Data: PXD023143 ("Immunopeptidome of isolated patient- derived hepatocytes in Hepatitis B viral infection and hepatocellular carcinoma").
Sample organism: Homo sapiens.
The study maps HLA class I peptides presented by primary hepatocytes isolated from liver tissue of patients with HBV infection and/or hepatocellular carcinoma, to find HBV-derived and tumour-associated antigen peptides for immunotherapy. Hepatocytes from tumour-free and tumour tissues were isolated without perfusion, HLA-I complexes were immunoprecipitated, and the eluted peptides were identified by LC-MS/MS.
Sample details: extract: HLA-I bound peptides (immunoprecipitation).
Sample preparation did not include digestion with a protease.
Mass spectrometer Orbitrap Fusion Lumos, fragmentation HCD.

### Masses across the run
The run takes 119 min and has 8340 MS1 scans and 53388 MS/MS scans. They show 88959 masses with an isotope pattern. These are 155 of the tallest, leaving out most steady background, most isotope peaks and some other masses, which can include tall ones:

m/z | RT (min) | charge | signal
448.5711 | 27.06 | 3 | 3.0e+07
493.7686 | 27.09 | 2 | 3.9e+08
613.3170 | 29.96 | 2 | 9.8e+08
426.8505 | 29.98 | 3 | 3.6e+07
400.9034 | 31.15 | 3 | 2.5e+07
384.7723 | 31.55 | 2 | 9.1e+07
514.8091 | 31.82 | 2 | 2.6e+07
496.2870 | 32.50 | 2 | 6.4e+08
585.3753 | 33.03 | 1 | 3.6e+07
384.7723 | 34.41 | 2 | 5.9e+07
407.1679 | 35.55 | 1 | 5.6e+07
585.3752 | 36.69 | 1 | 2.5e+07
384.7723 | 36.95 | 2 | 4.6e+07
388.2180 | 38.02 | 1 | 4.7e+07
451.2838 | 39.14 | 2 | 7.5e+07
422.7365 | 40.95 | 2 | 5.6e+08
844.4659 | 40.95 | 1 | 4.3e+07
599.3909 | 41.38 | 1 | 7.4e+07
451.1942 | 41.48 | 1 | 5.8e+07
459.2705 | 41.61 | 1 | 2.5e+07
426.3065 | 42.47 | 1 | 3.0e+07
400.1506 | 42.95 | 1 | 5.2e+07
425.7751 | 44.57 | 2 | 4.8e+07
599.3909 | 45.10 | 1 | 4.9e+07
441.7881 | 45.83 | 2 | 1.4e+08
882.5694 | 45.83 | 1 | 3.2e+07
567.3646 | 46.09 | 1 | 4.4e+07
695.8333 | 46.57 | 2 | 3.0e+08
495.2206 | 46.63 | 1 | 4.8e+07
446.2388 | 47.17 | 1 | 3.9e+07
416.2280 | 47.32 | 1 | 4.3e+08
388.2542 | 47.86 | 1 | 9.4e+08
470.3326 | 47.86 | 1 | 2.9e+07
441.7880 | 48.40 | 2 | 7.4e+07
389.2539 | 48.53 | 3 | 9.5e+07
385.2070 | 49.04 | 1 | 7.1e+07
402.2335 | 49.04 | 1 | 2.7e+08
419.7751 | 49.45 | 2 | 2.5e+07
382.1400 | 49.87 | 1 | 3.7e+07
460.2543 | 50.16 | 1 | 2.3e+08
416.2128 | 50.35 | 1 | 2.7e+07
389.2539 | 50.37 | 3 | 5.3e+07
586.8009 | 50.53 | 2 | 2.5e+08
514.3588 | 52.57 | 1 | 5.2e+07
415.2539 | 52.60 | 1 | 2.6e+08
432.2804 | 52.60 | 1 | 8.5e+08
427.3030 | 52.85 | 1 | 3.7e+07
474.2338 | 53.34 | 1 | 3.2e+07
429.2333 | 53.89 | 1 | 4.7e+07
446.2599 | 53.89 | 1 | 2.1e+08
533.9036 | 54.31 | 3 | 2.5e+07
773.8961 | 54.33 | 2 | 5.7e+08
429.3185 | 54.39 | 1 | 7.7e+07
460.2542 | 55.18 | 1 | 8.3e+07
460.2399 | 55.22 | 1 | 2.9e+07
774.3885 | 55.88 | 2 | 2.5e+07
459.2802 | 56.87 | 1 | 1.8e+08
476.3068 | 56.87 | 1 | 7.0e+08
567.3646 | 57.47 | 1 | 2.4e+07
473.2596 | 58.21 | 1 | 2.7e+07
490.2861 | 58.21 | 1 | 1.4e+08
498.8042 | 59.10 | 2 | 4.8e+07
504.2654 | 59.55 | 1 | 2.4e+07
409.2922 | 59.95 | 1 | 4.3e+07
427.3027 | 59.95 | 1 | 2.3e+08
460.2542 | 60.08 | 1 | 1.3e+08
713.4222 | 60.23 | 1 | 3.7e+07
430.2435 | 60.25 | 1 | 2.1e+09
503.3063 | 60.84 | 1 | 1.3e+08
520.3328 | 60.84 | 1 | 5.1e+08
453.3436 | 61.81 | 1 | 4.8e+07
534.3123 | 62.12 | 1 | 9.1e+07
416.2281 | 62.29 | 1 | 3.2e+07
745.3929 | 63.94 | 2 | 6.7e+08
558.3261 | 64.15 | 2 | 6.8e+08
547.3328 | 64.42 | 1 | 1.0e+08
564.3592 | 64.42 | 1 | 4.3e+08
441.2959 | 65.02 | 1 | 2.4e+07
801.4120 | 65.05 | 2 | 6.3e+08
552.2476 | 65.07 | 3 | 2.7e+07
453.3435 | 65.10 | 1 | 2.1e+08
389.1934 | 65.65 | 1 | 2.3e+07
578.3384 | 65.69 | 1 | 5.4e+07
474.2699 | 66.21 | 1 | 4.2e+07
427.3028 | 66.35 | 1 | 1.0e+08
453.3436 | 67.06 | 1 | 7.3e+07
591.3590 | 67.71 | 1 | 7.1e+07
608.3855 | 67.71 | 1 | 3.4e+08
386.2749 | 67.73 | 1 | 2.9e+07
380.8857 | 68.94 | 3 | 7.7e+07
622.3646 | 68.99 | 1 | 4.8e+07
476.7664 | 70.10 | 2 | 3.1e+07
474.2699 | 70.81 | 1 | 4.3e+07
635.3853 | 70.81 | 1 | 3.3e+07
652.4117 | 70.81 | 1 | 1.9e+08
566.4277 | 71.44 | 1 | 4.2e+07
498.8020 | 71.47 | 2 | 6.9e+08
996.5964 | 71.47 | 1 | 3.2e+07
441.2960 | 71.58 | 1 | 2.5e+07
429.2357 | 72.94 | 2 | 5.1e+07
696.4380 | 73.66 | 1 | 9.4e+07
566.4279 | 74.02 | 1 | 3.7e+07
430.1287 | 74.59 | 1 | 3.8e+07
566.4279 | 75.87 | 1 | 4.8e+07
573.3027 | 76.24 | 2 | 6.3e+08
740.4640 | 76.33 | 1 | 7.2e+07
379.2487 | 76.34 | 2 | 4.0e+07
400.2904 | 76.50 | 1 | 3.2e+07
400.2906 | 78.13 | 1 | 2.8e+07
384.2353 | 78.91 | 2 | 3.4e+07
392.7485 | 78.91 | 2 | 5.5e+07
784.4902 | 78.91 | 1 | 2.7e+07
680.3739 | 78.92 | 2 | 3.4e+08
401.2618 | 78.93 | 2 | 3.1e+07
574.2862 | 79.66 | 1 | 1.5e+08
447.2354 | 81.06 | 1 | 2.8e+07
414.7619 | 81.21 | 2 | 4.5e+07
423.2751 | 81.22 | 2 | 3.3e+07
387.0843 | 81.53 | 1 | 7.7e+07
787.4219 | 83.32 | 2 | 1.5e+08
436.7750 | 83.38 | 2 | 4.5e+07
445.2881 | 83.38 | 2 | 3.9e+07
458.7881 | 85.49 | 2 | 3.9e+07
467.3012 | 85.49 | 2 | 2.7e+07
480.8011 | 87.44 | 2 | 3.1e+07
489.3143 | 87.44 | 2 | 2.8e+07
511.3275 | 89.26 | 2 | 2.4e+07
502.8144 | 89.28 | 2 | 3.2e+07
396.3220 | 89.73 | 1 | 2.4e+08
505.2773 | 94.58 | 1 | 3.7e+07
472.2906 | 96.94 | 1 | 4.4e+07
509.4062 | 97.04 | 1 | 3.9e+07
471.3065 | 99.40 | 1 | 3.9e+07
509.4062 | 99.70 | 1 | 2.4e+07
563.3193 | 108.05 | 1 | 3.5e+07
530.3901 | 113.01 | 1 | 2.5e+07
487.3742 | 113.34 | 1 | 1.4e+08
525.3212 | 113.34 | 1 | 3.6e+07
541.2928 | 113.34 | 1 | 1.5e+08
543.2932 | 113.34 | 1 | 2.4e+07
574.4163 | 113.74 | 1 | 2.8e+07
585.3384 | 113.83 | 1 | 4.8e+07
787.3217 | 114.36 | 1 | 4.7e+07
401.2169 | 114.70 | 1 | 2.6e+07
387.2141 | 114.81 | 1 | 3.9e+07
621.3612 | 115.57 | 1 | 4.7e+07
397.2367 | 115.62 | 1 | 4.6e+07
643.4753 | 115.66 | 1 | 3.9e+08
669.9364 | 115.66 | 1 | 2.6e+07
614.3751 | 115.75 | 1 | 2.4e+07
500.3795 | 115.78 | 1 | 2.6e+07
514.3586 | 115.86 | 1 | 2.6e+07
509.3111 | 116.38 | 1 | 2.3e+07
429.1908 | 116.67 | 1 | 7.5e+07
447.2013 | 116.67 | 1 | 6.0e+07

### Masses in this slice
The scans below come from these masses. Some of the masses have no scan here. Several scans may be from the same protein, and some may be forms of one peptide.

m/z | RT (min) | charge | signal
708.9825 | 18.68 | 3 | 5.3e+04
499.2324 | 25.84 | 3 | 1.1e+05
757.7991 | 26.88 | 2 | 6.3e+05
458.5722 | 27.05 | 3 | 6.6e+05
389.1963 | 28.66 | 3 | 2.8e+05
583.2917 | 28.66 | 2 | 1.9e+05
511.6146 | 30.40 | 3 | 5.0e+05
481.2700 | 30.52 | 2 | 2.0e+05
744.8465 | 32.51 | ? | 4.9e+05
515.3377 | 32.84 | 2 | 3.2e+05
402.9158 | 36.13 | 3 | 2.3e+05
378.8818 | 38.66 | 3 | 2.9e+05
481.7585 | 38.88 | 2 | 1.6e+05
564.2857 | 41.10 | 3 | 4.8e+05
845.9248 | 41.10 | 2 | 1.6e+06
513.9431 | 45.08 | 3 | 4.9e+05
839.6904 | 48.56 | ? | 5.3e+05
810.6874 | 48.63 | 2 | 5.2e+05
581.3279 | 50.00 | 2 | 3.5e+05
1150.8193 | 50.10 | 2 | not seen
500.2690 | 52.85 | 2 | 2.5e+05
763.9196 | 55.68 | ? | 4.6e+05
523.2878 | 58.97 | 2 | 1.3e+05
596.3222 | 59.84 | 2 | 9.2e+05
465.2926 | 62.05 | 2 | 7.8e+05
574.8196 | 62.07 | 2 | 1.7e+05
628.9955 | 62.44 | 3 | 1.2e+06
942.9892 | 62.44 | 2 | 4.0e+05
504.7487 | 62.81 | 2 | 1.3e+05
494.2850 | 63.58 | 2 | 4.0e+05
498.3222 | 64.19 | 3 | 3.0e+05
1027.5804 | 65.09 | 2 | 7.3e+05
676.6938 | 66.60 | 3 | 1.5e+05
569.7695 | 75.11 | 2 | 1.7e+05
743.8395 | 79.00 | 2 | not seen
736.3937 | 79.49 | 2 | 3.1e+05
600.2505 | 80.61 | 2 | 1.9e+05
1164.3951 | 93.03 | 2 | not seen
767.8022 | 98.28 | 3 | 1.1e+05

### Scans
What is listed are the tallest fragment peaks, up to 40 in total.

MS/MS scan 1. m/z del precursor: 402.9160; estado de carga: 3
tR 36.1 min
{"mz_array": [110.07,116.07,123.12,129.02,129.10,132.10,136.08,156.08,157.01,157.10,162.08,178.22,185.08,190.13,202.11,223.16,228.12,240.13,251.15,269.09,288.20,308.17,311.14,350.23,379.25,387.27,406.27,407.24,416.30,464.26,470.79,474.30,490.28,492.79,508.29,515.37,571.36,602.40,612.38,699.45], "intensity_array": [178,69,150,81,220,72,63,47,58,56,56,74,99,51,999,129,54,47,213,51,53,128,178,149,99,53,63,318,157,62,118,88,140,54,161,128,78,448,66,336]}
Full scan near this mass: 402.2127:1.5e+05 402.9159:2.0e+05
Fragment assignments:
* 602.40 = y5
* 699.45 = y6
* 407.24 = b4
* 129.10 = y1-H2O
* 251.15 = b2
* 110.07 = imm(H)
* 508.29 = b5
* 416.30 = y3
* 350.23 = y6^2
* 490.28 = b5-H2O
* 223.16 = a2
* 308.17 = b3
* 515.37 = y4
* 379.25 = a4
* 157.10 = GV internal
Proposed peptide: HLGVTPSVIRK - secure

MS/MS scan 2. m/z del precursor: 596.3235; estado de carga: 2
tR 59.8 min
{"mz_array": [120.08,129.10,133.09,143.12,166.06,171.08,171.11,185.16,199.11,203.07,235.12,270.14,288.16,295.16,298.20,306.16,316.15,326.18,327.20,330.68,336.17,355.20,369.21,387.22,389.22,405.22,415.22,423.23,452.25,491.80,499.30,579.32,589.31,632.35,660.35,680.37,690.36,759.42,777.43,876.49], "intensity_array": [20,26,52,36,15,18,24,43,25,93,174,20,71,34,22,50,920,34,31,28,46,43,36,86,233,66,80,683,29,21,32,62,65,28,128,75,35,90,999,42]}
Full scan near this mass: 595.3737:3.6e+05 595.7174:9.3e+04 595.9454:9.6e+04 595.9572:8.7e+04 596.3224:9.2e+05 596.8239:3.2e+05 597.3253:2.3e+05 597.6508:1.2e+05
Fragment assignments:
* 777.43 = y8
* 316.15 = b3
* 423.23 = y4
* 389.22 = y8^2
* 235.12 = PH internal
* 203.07 = b2
* 759.42 = y8-H2O
* 387.22 = a4
* 415.22 = b4
* 680.37 = y7
* 288.16 = a3
* 405.22 = y4-H2O
* 589.31 = PTGVPH internal
* 579.32 = y6
* 306.16 = PHA internal
* 355.20 = VPTG internal
* 876.49 = y9
* 326.18 = y3
* 452.25 = PTGVP internal
* 199.11 = PT internal
* 171.11 = y2-H2O
Proposed peptide: SDLVPTGVPHAV - secure

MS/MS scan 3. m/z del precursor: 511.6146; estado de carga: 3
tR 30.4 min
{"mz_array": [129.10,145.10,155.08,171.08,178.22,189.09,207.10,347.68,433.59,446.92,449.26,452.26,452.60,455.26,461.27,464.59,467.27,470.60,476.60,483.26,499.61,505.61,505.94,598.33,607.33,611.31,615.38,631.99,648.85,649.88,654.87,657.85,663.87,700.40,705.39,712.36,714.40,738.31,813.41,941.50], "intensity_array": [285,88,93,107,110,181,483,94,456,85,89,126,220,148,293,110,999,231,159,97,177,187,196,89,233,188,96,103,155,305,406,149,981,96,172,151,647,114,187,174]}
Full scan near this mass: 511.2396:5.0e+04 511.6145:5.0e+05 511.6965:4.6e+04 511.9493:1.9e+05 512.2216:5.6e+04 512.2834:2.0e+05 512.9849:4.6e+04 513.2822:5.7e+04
Fragment assignments:
* 663.87 = b12^2
* 714.40 = b13^2
* 207.10 = y2
* 654.87 = b12-H2O^2
* 607.33 = b11^2
* 505.94 = precursor-H2O^3 iso1
* 611.31 = b5
* 813.41 = b7
* 505.61 = precursor-H2O^3
* 189.09 = y2-H2O
* 941.50 = b8
* 705.39 = b13-H2O^2
* 712.36 = b6
* 347.68 = b6-H2O^2
* 598.33 = b11-H2O^2
Proposed peptide: (-17.03)-QERITTTKKGSITS - secure

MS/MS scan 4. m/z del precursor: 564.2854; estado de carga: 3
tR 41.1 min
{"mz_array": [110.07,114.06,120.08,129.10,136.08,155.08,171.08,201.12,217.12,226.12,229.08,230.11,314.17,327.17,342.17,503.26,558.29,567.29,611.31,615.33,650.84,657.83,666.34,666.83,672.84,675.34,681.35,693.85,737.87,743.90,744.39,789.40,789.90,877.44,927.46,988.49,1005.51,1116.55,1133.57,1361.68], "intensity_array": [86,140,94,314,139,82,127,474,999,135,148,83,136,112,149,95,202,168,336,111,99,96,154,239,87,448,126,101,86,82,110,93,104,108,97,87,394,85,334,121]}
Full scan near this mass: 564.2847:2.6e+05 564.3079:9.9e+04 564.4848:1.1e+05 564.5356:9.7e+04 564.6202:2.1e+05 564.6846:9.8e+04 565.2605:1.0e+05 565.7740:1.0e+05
Fragment assignments:
* 217.12 = y2
* 675.34 = y11^2
* 611.31 = y10^2
* 666.83 = y11-NH3^2
* 558.29 = precursor-H2O^3
* 666.34 = y11-H2O^2
* 342.17 = b3
* 229.08 = b2
* 114.06 = b1
* 136.08 = imm(Y)
* 314.17 = a3
* 226.12 = QP internal
* 327.17 = y3-H2O
* 789.90 = y13^2 iso1
* 927.46 = b8
* 789.40 = y13^2
* 737.87 = b12^2
* 230.11 = QT internal
Proposed peptide: (+42.01)-ADIQTERAYQKQPT - probable

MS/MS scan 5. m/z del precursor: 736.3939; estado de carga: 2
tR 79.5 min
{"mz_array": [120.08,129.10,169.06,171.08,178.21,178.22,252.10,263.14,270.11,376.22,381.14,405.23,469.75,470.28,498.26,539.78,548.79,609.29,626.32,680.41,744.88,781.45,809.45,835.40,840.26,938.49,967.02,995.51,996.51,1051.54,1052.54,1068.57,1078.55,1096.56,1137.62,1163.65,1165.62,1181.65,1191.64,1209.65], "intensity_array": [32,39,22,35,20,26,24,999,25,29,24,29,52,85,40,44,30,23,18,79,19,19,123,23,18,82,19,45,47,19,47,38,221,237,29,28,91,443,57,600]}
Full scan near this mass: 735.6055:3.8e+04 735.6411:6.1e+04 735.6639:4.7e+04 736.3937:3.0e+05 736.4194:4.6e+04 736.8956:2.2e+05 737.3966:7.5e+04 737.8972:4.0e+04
Fragment assignments:
* 263.14 = y2
* 1209.65 = b11
* 1181.65 = a11
* 1096.56 = b10
* 1078.55 = b10-H2O
* 809.45 = b7
* 470.28 = b4
* 938.49 = b8
* 680.41 = b6
* 1191.64 = b11-H2O
* 469.75 = b8^2
* 996.51 = b9 iso1
* 995.51 = b9
* 539.78 = b10-H2O^2
* 498.26 = b9^2
* 1068.57 = a10
* 120.08 = imm(F)
* 548.79 = b10^2
* 405.23 = b7^2
* 376.22 = y3
* 781.45 = a7
Proposed peptide: ERIAPLEEGTLPF - secure

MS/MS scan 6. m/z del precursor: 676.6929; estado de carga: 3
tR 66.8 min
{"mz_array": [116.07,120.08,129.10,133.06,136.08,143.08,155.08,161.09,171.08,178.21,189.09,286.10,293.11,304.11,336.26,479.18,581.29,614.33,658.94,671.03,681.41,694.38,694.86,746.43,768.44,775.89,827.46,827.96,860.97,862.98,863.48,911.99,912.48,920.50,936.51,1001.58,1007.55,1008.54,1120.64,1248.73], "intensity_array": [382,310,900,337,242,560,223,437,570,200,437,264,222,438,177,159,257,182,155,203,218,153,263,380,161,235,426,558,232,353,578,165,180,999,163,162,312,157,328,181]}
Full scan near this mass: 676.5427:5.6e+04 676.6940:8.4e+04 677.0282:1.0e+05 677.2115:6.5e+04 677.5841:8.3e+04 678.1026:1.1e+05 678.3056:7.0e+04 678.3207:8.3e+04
Fragment assignments:
* 920.50 = y16^2
* 863.48 = y15^2 iso1
* 171.08 = b2-H2O
* 827.96 = y14^2 iso1
* 304.11 = b3
* 161.09 = a2
* 189.09 = b2
* 827.46 = y14^2
* 116.07 = y2-NH3^2
* 862.98 = y15^2
* 1120.64 = y10
* 1007.55 = y9
* 120.08 = imm(F)
* 286.10 = b3-H2O
* 581.29 = y5
* 136.08 = imm(Y)
* 293.11 = YE internal
* 681.41 = y12^2
* 1248.73 = y11
* 911.99 = y16-NH3^2
* 936.51 = y8
* 479.18 = DAYE internal
* 694.38 = y6
Proposed peptide: STDAYELKIANKLFGEKT - secure

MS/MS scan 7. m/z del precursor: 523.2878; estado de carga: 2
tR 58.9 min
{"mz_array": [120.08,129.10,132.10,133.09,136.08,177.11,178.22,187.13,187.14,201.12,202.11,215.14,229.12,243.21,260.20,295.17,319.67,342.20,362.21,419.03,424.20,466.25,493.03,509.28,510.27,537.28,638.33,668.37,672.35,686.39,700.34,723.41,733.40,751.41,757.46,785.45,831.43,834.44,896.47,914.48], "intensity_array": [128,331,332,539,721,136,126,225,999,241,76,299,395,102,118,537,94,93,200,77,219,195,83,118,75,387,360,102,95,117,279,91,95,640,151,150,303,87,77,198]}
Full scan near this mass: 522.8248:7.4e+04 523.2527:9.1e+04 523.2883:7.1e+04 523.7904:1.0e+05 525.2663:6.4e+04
Fragment assignments:
* 187.14 = a2
* 136.08 = imm(Y)
* 751.41 = b7
* 295.17 = y2
* 638.33 = b6
* 132.10 = y1
* 831.43 = y7
* 215.14 = b2
* 424.20 = ASHQ internal
* 914.48 = b8
* 733.40 = b7-H2O
* 319.67 = b6^2
* 723.41 = a7
* 896.47 = b8-H2O
* 510.27 = b5
Proposed peptide: TLASHQLYI - secure

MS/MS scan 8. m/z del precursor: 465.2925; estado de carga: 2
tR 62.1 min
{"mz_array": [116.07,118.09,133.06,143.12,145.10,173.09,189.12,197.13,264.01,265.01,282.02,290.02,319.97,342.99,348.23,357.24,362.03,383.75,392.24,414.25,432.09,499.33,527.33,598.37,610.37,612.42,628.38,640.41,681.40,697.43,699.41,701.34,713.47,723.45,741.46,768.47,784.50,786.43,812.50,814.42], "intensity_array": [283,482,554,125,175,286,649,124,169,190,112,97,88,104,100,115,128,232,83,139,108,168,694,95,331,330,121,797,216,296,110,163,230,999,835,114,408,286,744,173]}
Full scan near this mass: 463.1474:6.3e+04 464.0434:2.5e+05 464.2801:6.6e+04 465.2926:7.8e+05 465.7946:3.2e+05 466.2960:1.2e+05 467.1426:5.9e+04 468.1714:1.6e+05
Fragment assignments:
* 723.45 = b7-H2O
* 741.46 = b7
* 640.41 = b6
* 812.50 = b8
* 527.33 = b5
* 189.12 = y2
* 118.09 = y1
* 784.50 = a8
* 612.42 = a6
* 173.09 = TA internal
* 713.47 = a7
* 145.10 = TA-CO internal
* 499.33 = a5
* 414.25 = b4
Proposed peptide: GRSIILTAV - secure

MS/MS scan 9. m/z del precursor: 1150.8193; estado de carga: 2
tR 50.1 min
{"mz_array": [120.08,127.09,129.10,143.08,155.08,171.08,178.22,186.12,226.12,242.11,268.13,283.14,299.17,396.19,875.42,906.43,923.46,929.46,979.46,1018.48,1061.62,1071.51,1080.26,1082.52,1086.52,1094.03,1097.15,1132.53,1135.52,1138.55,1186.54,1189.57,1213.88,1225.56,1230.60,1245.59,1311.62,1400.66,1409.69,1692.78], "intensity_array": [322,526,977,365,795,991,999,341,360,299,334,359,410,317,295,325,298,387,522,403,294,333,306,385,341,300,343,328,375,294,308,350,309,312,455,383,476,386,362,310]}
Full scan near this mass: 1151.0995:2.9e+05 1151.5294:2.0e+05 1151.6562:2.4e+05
Fragment assignments: none
Proposed peptide: no reliable match

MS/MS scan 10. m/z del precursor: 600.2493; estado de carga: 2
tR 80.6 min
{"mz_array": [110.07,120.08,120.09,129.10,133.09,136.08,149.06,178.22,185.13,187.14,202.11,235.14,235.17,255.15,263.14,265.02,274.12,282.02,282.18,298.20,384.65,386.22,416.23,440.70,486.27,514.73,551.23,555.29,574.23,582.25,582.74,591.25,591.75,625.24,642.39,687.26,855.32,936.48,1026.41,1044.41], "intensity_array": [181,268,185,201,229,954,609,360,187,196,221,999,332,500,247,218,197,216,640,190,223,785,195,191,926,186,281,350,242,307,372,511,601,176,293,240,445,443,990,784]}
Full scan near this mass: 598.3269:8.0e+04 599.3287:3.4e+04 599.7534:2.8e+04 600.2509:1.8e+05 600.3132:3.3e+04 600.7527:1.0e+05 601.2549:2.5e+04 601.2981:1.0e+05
Fragment assignments: none
Proposed peptide: unknown

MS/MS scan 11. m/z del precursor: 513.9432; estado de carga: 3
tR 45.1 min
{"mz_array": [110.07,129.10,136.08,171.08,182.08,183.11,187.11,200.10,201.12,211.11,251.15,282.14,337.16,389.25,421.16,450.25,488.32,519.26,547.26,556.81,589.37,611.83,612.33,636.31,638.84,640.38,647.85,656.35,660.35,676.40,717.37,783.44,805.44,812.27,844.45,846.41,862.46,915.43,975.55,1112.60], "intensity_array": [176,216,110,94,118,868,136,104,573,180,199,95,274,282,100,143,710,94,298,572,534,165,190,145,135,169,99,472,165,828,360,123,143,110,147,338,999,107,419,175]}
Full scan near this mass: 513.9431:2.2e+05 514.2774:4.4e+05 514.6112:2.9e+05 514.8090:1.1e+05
Fragment assignments:
* 862.46 = y8
* 676.40 = y6
* 488.32 = y4
* 201.12 = a2
* 556.81 = y10^2
* 589.37 = y5
* 656.35 = y12^2
* 975.55 = y9
* 717.37 = b7-H2O
* 846.41 = b8-H2O
* 547.26 = b5-H2O
* 389.25 = y3
* 337.16 = AQH internal
* 251.15 = HL internal
* 612.33 = y11-NH3^2
* 211.11 = b2-H2O
* 110.07 = imm(H)
* 1112.60 = y10
* 660.35 = b6-H2O
* 611.83 = y11-H2O^2
* 844.45 = y8-H2O
* 805.44 = y7
* 450.25 = AQHL internal
* 200.10 = AQ internal
* 282.14 = b3-H2O
Proposed peptide: EVAQHLGESTVRTI - secure

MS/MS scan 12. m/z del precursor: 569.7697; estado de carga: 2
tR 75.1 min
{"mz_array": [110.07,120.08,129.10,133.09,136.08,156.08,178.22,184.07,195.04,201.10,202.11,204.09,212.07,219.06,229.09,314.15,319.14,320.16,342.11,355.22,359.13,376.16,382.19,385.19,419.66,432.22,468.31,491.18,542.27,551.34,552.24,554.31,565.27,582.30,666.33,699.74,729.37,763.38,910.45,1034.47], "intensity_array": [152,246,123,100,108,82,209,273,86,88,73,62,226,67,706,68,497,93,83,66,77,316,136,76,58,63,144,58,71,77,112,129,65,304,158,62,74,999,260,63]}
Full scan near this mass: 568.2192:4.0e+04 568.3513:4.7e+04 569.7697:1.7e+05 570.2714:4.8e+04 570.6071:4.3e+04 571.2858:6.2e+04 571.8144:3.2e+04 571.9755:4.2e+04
Fragment assignments:
* 763.38 = y6
* 229.09 = b2
* 319.14 = y2
* 376.16 = b3
* 582.30 = PSFLH internal
* 910.45 = y7
* 120.08 = imm(F)
* 212.07 = b2-NH3
* 666.33 = y5
* 110.07 = imm(H)
* 382.19 = y6^2
* 136.08 = imm(Y)
* 201.10 = a2
* 359.13 = b3-NH3
* 432.22 = y3
Proposed peptide: NNFPSFLHY - secure

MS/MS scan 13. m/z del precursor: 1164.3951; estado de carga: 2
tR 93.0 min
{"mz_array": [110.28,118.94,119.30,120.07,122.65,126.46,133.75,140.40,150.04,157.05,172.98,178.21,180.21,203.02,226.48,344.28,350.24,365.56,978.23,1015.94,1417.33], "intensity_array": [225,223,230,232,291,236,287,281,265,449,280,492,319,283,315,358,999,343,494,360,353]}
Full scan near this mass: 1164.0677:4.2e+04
Fragment assignments: none
Proposed peptide: not identified

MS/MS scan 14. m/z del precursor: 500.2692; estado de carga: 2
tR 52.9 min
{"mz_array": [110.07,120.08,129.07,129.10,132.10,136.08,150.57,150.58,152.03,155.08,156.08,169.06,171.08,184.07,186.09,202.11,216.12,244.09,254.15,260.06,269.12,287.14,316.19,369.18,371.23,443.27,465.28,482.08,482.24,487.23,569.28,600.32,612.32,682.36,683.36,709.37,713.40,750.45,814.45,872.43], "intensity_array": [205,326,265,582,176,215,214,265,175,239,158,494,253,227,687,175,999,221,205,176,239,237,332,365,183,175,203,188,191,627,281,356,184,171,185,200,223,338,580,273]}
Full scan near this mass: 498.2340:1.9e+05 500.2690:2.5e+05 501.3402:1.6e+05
Fragment assignments:
* 186.09 = b2
* 487.23 = y4
* 814.45 = y7
* 169.06 = b2-NH3
* 600.32 = y5
* 750.45 = y7-CH4SO
* 269.12 = b3-H2O
* 287.14 = b3
* 713.40 = y6
* 110.07 = imm(H)
* 465.28 = TLLH internal
* 132.10 = y1
Proposed peptide: GQTLLHM(+15.99)AI - secure

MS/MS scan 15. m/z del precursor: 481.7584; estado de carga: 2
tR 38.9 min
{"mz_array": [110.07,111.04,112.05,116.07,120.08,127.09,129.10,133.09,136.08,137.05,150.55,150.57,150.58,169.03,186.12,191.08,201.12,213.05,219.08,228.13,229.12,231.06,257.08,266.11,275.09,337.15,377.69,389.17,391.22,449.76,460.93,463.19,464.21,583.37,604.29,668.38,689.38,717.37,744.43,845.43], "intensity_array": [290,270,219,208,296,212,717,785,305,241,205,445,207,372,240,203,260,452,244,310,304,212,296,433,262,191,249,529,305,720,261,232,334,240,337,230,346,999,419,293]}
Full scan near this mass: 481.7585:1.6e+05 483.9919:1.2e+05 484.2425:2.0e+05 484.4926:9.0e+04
Fragment assignments:
* 717.37 = b7
* 449.76 = precursor-CH4SO^2
* 744.43 = y7
* 689.38 = a7
* 604.29 = b6
* 228.13 = y2-H2O
* 229.12 = y2-NH3
* 845.43 = b8
* 219.08 = b2
* 191.08 = a2
Proposed peptide: M(+15.99)ATRAGLQV - secure

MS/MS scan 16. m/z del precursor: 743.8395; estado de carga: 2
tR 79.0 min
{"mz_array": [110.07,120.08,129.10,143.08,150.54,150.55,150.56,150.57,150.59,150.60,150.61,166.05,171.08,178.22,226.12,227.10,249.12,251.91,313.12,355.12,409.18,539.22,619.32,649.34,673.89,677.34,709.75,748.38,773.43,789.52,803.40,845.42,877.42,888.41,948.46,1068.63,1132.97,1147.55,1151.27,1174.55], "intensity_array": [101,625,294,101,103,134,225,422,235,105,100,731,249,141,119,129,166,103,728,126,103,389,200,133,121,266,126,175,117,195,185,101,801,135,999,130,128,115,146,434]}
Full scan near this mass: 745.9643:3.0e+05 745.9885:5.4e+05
Fragment assignments:
* 948.46 = b9
* 877.42 = b8
* 166.05 = y1
* 313.12 = y2
* 120.08 = imm(F)
* 1174.55 = b11
* 539.22 = y4
* 677.34 = b6
* 619.32 = PIHAEA internal
* 748.38 = b7
* 249.12 = y2-CH4SO
* 649.34 = a6
* 227.10 = PE internal
* 409.18 = b4-H2O
* 110.07 = imm(H)
Proposed peptide: (-17.03)-QFAPIHAEAPEFM(+15.99) - secure

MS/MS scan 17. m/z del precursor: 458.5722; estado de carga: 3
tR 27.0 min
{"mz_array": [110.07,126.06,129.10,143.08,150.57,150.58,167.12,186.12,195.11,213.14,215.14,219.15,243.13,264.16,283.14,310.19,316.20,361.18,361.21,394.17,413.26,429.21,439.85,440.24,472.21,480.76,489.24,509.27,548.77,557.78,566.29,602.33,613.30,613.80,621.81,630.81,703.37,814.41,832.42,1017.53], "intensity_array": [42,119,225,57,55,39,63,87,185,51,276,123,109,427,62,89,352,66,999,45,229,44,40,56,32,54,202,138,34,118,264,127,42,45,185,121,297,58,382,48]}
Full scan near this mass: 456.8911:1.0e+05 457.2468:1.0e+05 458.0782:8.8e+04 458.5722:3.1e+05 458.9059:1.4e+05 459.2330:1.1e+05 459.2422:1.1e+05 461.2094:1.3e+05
Fragment assignments:
* 832.42 = y7
* 703.37 = y6
* 215.14 = a2
* 566.29 = y10^2
* 489.24 = y4
* 621.81 = y11-H2O^2
* 509.27 = y9^2
* 602.33 = y5
* 630.81 = y11^2
* 557.78 = y10-NH3^2
* 243.13 = b2
* 186.12 = GK internal
* 361.18 = y3
* 814.41 = y7-H2O
* 480.76 = y8^2
* 1017.53 = y9
* 429.21 = ENGK internal
* 472.21 = y4-NH3
Proposed peptide: LENGKETLQRAD - secure

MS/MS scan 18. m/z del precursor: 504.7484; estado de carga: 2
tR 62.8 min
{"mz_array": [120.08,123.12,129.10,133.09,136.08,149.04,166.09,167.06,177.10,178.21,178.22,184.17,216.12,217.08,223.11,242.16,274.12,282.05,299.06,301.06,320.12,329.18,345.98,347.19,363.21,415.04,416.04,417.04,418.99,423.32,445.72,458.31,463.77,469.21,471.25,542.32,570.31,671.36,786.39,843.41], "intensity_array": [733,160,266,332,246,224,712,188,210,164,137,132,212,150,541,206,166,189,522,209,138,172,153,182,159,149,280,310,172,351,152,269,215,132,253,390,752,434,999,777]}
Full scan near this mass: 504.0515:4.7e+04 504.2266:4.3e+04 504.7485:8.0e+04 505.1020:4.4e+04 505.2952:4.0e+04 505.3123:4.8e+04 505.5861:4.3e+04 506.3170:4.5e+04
Fragment assignments:
* 786.39 = b7
* 843.41 = b8
* 570.31 = b5
* 120.08 = imm(F)
* 166.09 = y1
* 223.11 = y2
* 671.36 = b6
* 542.32 = a5
* 471.25 = b4
* 217.08 = TD internal
* 320.12 = y3-H2O
Proposed peptide: ARGWVTDGF - probable

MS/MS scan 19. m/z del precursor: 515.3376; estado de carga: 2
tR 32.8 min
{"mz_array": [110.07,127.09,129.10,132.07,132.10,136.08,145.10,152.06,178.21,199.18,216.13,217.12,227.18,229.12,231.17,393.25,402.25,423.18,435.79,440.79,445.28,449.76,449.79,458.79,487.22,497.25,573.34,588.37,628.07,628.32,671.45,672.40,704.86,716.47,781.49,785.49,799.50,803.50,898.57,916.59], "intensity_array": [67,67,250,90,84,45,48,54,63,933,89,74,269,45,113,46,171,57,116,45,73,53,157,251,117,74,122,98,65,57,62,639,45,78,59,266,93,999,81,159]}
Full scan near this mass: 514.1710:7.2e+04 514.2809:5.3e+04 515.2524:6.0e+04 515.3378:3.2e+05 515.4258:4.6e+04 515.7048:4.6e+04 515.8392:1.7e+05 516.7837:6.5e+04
Fragment assignments:
* 803.50 = y7
* 199.18 = a2
* 227.18 = b2
* 785.49 = y7-H2O
* 458.79 = y8^2
* 402.25 = y7^2
* 916.59 = y8
* 449.79 = b8^2
* 231.17 = y2
* 588.37 = y5
* 799.50 = b7
* 216.13 = SK internal
* 132.10 = y1
* 898.57 = b8
* 716.47 = y6
* 445.28 = SKTK internal
* 671.45 = b6
* 781.49 = b7-H2O
* 393.25 = y7-H2O^2
* 440.79 = b8-H2O^2
Proposed peptide: IISKTKQVI - secure

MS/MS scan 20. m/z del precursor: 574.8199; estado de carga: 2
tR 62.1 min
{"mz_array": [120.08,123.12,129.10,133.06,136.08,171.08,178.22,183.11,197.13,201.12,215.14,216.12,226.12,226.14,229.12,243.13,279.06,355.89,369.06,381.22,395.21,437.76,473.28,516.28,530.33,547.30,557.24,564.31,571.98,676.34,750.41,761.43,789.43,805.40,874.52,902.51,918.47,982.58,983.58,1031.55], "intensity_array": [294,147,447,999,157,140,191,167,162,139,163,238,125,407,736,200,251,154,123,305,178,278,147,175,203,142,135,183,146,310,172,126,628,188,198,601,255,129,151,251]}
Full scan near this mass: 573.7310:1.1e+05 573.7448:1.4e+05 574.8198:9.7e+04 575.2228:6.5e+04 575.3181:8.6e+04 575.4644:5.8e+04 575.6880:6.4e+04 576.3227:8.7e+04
Fragment assignments:
* 229.12 = y2-H2O
* 789.43 = b6
* 902.51 = b7
* 676.34 = b5
* 120.08 = imm(F)
* 1031.55 = b8
* 874.52 = a7
* 395.21 = b6^2
* 516.28 = b8^2
* 547.30 = b4
* 761.43 = a6
Proposed peptide: KRFDEILEV - probable

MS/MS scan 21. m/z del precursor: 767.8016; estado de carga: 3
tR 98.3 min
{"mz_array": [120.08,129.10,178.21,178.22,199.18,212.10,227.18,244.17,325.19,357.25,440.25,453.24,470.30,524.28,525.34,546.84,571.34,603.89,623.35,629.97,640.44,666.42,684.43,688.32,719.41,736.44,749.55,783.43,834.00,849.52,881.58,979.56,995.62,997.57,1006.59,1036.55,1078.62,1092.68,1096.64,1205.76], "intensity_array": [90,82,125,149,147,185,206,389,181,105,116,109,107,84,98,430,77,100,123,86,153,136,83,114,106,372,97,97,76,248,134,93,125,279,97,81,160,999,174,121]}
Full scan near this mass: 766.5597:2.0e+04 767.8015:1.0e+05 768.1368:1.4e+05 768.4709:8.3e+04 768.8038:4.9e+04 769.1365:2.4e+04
Fragment assignments: none
Proposed peptide: unassigned

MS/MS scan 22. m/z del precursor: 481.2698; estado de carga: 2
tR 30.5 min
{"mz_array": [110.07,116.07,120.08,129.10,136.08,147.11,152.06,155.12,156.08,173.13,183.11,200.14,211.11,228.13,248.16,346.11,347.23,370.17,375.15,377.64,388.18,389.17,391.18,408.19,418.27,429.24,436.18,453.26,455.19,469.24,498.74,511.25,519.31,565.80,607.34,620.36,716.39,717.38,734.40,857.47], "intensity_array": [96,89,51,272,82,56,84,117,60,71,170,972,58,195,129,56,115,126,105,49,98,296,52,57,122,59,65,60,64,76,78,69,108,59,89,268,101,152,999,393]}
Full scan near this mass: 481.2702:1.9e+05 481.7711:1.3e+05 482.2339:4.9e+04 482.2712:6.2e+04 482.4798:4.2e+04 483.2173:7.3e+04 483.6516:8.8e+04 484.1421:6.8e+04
Fragment assignments:
* 734.40 = y7
* 200.14 = a2
* 129.10 = y1-H2O
* 620.36 = y6
* 228.13 = b2
* 717.38 = y7-NH3
* 248.16 = y2
* 418.27 = y4
* 347.23 = y3
* 519.31 = y5
* 716.39 = y7-H2O
* 388.18 = NTTA internal
* 211.11 = b2-NH3
* 147.11 = y1
Proposed peptide: NLNTTAVTK - secure

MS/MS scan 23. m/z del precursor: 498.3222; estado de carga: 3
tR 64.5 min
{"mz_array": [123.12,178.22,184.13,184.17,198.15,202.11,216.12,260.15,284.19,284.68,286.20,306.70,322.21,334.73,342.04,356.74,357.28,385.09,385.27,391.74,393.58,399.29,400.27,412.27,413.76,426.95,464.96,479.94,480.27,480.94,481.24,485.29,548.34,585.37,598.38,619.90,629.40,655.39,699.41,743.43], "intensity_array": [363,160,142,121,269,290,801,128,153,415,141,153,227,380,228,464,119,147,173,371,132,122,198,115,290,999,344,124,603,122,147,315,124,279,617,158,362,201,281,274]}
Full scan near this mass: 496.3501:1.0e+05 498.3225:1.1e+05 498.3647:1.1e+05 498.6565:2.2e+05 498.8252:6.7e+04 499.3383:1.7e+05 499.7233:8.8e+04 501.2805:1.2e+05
Fragment assignments: none
Proposed peptide: unknown

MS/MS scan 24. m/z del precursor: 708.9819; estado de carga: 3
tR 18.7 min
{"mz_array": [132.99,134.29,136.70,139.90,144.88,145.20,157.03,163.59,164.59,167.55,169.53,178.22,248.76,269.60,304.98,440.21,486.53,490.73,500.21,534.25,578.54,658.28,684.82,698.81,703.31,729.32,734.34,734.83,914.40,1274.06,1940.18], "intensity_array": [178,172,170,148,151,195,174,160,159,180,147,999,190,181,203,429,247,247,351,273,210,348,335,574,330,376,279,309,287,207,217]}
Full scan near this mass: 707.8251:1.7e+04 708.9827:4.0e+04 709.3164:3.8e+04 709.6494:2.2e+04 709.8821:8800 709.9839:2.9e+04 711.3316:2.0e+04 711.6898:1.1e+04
Fragment assignments:
* 698.81 = b14^2
* 440.21 = b8^2
* 729.32 = y7
* 500.21 = y4
* 658.28 = y6
* 703.31 = precursor-NH3^3
* 734.83 = b15^2 iso1
* 914.40 = y9
* 734.34 = b15^2
* 534.25 = b10^2
* 490.73 = b9^2
Proposed peptide: (-17.03)-QSGTRHTQTSSGGQAASSHEQ - probable

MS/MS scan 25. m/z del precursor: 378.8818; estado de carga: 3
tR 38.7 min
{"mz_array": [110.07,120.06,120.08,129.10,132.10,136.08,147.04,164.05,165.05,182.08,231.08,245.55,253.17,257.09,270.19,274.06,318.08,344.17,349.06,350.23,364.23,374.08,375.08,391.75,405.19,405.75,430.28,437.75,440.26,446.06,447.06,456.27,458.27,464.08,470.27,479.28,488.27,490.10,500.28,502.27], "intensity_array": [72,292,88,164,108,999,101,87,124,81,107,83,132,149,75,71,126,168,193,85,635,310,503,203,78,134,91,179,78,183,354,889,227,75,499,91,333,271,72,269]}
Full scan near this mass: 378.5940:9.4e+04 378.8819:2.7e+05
Fragment assignments:
* 364.23 = b6^2
* 502.27 = b8^2
* 458.27 = b4
* 437.75 = b7^2
* 253.17 = b2-NH3
* 132.10 = y1
* 430.28 = a4
* 440.26 = b4-H2O
* 270.19 = b2
* 500.28 = y4-CH4SO
Proposed peptide: IRSTLRM(+15.99)EL - secure

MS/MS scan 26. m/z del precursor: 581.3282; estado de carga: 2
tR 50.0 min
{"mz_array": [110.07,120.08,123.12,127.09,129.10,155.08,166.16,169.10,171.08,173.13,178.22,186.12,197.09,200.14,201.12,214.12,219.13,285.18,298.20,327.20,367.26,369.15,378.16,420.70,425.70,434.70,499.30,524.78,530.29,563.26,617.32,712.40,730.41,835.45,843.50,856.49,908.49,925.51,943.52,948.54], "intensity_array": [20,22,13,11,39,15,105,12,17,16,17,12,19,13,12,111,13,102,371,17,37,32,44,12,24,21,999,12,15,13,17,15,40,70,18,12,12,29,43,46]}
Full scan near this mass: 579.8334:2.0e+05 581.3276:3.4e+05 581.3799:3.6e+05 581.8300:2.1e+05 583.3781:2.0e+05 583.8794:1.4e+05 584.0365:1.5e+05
Fragment assignments:
* 214.12 = b2
* 835.45 = y9
* 948.54 = y10
* 943.52 = b10
* 925.51 = b10-H2O
* 197.09 = b2-NH3
* 327.20 = b3
* 219.13 = y2
* 856.49 = b9
* 201.12 = y2-H2O
* 186.12 = a2
Proposed peptide: VNLGGSKSISIS - probable

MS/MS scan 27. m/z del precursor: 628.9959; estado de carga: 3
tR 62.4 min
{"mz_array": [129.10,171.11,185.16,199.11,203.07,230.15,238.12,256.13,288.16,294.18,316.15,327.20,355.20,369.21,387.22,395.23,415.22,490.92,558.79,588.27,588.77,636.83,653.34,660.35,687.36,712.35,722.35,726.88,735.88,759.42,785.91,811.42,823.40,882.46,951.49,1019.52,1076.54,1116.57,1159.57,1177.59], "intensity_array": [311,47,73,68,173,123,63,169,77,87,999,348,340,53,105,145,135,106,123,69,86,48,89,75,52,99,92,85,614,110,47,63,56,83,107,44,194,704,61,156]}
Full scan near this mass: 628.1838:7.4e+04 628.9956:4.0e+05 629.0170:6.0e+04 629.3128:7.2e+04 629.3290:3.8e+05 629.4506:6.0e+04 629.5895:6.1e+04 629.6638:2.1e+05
Compared with scan 2, the neutral mass is about 693.33 Da heavier. Recurring here: scan 2's b2, b3 and b4. Shifted by that mass, divided by the ion's charge: scan 2's y3 to 1019.52 (y9 here), y4 to 1116.57 (y10 here), y8^2 to 735.88 (y14^2 here).
Fragment assignments:
* 316.15 = b3
* 1116.57 = y10
* 735.88 = y14^2
* 355.20 = VPTG internal
* 203.07 = b2
* 256.13 = PTG internal
* 395.23 = y3
* 415.22 = b4
* 230.15 = TK internal
* 558.79 = y10^2
* 387.22 = a4
* 712.35 = y6
* 294.18 = y2
* 726.88 = y14-H2O^2
* 882.46 = y8
* 288.16 = a3
* 199.11 = PT internal
* 811.42 = y7
* 238.12 = PTG-H2O internal
* 687.36 = y13^2
* 636.83 = y12^2
* 171.11 = AV internal
* 1019.52 = y9
Proposed peptide: SDLVPTGVPHAVTTDTKF - secure

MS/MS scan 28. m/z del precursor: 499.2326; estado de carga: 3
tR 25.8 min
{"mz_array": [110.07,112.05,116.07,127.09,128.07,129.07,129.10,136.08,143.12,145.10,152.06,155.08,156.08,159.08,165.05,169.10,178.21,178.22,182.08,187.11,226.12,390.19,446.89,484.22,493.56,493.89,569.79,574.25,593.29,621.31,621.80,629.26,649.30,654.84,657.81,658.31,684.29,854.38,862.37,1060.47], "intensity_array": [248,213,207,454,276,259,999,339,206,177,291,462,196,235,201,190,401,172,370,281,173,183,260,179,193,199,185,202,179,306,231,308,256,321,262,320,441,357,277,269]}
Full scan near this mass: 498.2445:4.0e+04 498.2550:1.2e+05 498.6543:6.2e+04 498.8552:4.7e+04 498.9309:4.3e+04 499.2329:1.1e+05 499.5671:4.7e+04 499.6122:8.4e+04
Fragment assignments:
* 684.29 = y11^2
* 182.08 = y1
* 136.08 = imm(Y)
* 658.31 = b11^2 iso1
* 621.31 = PTHRE internal
* 862.37 = y6
* 1060.47 = y8
* 657.81 = b11^2
* 649.30 = b11-NH3^2
* 110.07 = imm(H)
* 574.25 = y9^2
* 493.89 = precursor-NH3^3 iso1
* 493.56 = precursor-NH3^3
* 169.10 = b2-NH3
* 593.29 = b10^2
Proposed peptide: KGYSPTHREEEY - secure

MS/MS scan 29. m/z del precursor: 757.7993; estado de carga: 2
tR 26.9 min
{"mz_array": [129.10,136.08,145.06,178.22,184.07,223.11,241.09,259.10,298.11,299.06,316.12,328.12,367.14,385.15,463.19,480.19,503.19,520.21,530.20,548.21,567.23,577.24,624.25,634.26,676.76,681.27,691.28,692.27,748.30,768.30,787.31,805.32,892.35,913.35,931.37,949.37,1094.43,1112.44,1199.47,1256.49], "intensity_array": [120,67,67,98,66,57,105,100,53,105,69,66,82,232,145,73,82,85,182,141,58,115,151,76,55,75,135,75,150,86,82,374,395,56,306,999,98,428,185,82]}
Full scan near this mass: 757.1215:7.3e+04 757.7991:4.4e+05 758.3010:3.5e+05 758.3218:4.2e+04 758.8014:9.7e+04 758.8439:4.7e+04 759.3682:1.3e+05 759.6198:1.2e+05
Fragment assignments:
* 949.37 = y12
* 1112.44 = y13
* 892.35 = y11
* 805.32 = y10
* 931.37 = y12-H2O
* 385.15 = b6-H2O
* 1199.47 = y14
* 748.30 = y9
* 463.19 = y4
* 548.21 = b7-H2O
* 691.28 = y8
* 577.24 = y6
* 241.09 = b4-H2O
* 259.10 = b4
* 1094.43 = y13-H2O
* 520.21 = y5
* 1256.49 = y15
* 787.31 = y10-H2O
* 634.26 = y7
* 692.27 = b9-H2O
* 316.12 = b5
* 136.08 = imm(Y)
* 145.06 = b2
* 184.07 = b3-H2O
* 676.76 = y17-H2O^2
* 298.11 = b5-H2O
Proposed peptide: GSGGGSYGSGGGGGGHGSY - secure

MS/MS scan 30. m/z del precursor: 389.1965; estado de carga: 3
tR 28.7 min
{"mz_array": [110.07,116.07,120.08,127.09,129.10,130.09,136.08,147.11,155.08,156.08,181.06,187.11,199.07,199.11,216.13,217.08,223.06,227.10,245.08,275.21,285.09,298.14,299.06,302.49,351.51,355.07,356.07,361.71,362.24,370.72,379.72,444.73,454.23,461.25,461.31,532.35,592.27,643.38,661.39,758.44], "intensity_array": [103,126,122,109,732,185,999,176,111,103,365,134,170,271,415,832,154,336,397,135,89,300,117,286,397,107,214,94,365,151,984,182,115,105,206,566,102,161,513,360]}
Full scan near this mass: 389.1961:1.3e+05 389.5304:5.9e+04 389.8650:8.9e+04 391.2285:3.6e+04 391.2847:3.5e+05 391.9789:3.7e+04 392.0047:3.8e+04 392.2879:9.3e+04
Fragment assignments:
* 136.08 = imm(Y)
* 379.72 = y7^2
* 217.08 = a2
* 129.10 = y1-H2O
* 532.35 = y5
* 661.39 = y6
* 216.13 = SK internal
* 245.08 = b2
* 362.24 = y3
* 758.44 = y7
* 227.10 = PE internal
* 298.14 = PEA internal
* 199.11 = PE-CO internal
* 461.31 = y4
* 130.09 = y1-NH3
* 147.11 = y1
* 643.38 = y6-H2O
* 370.72 = y7-H2O^2
* 275.21 = y2
* 187.11 = VS internal
* 461.25 = y8^2
Proposed peptide: DEYPEAVSKK - secure

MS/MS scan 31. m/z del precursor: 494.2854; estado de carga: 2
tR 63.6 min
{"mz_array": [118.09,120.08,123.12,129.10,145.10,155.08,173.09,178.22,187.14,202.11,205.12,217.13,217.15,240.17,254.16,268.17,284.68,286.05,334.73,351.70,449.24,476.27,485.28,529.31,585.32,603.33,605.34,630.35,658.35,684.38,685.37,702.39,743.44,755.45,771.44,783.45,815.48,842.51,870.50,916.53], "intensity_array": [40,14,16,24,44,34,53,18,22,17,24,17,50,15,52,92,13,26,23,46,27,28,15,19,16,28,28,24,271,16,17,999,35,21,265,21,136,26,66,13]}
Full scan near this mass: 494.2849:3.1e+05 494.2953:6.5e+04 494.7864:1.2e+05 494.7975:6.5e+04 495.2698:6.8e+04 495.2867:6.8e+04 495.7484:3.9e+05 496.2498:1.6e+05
Fragment assignments:
* 702.39 = y6
* 815.48 = y7
* 268.17 = b3-H2O
* 173.09 = b2
* 254.16 = PR internal
* 351.70 = y6^2
* 145.10 = a2
* 118.09 = y1
* 155.08 = b2-H2O
* 605.34 = y5
* 449.24 = y4
* 205.12 = y2
* 783.45 = b7
* 755.45 = a7
* 685.37 = y6-NH3
* 684.38 = y6-H2O
* 585.32 = PRPFS internal
* 485.28 = precursor-H2O^2
* 120.08 = imm(F)
* 916.53 = y8
Proposed peptide: ATIPRPFSV - secure

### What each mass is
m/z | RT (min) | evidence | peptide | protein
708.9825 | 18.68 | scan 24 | (-17.03)-QSGTRHTQTSSGGQAASSHEQ | FLG, a contaminant
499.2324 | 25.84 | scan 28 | KGYSPTHREEEY | FLG, a contaminant
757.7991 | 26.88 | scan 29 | GSGGGSYGSGGGGGGHGSY | KRT1 (or a close relative), a contaminant
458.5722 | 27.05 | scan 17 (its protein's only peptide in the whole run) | LENGKETLQRAD | HLA-H (or a close relative) (rests on one peptide)
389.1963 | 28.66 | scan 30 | DEYPEAVSKK | HSDL2
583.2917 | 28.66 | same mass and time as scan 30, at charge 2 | DEYPEAVSKK | HSDL2
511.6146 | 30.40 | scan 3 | (-17.03)-QERITTTKKGSITS | ATP5F1B
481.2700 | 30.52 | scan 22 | NLNTTAVTK | CYP2C8
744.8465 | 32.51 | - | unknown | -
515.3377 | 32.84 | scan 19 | IISKTKQVI | KLC1
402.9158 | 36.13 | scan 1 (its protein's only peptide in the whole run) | HLGVTPSVIRK | TPP1 (rests on one peptide)
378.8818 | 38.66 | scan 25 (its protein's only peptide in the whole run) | IRSTLRM(+15.99)EL | F8 (rests on one peptide)
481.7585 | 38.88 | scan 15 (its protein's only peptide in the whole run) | M(+15.99)ATRAGLQV | RHOC (rests on one peptide)
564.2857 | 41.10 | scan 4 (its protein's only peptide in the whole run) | (+42.01)-ADIQTERAYQKQPT | RPS11 (rests on one peptide)
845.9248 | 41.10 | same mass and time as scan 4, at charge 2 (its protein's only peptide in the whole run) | (+42.01)-ADIQTERAYQKQPT | RPS11 (rests on one peptide)
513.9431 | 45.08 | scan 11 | EVAQHLGESTVRTI | ATP5F1B
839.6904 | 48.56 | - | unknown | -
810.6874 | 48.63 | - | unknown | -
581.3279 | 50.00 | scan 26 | VNLGGSKSISIS | KRT1 (or a close relative), a contaminant
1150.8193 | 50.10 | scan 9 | unknown | -
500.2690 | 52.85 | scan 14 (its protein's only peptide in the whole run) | GQTLLHM(+15.99)AI | ANKFY1 (rests on one peptide)
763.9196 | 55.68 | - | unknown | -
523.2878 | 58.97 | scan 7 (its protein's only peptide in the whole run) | TLASHQLYI | PSEN2 (rests on one peptide)
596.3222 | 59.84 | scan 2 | SDLVPTGVPHAV | CYP2C8
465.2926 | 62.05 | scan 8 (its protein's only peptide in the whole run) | GRSIILTAV | ITPR2 (or a close relative) (rests on one peptide)
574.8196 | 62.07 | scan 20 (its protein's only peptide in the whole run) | KRFDEILEV | PKLR (rests on one peptide)
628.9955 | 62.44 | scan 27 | SDLVPTGVPHAVTTDTKF | CYP2C8
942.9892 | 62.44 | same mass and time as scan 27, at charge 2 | SDLVPTGVPHAVTTDTKF | CYP2C8
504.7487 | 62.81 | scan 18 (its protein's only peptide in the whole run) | ARGWVTDGF | APOC3 (rests on one peptide)
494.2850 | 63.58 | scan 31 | ATIPRPFSV | PAH
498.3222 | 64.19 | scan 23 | unknown | -
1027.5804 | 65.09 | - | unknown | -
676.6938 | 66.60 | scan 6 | STDAYELKIANKLFGEKT | SERPINB3 (or a close relative)
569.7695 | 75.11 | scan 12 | NNFPSFLHY | CYP2E1
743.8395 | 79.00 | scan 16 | (-17.03)-QFAPIHAEAPEFM(+15.99) | ATP5F1B
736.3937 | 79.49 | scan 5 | ERIAPLEEGTLPF | SLC25A13
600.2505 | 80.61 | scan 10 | unknown | -
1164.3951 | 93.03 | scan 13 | unknown | -
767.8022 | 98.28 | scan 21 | unknown | -

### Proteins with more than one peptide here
- Scans 2, 22 and 27: 3 peptides of Cytochrome P450 2C8 (CYP2C8, P10632). These scans cover residues 359-376 and 466-474 of its 490 residues.
- Scans 3, 11 and 16: 3 peptides of ATP synthase F(1) complex subunit beta, mitochondrial (ATP5F1B, P06576). These scans cover residues 98-111, 162-174 and 343-356 of its 529 residues.
- Scans 24 and 28: 2 peptides of Filaggrin (FLG, P20930), a common contaminant. These scans cover residues 162-173 and 2625-2645 of its 4061 residues.
- Scans 26 and 29: 2 peptides of Keratin, type II cytoskeletal 1 (KRT1, P04264), a common contaminant. These scans cover residues 68-79 and 560-578 of its 644 residues.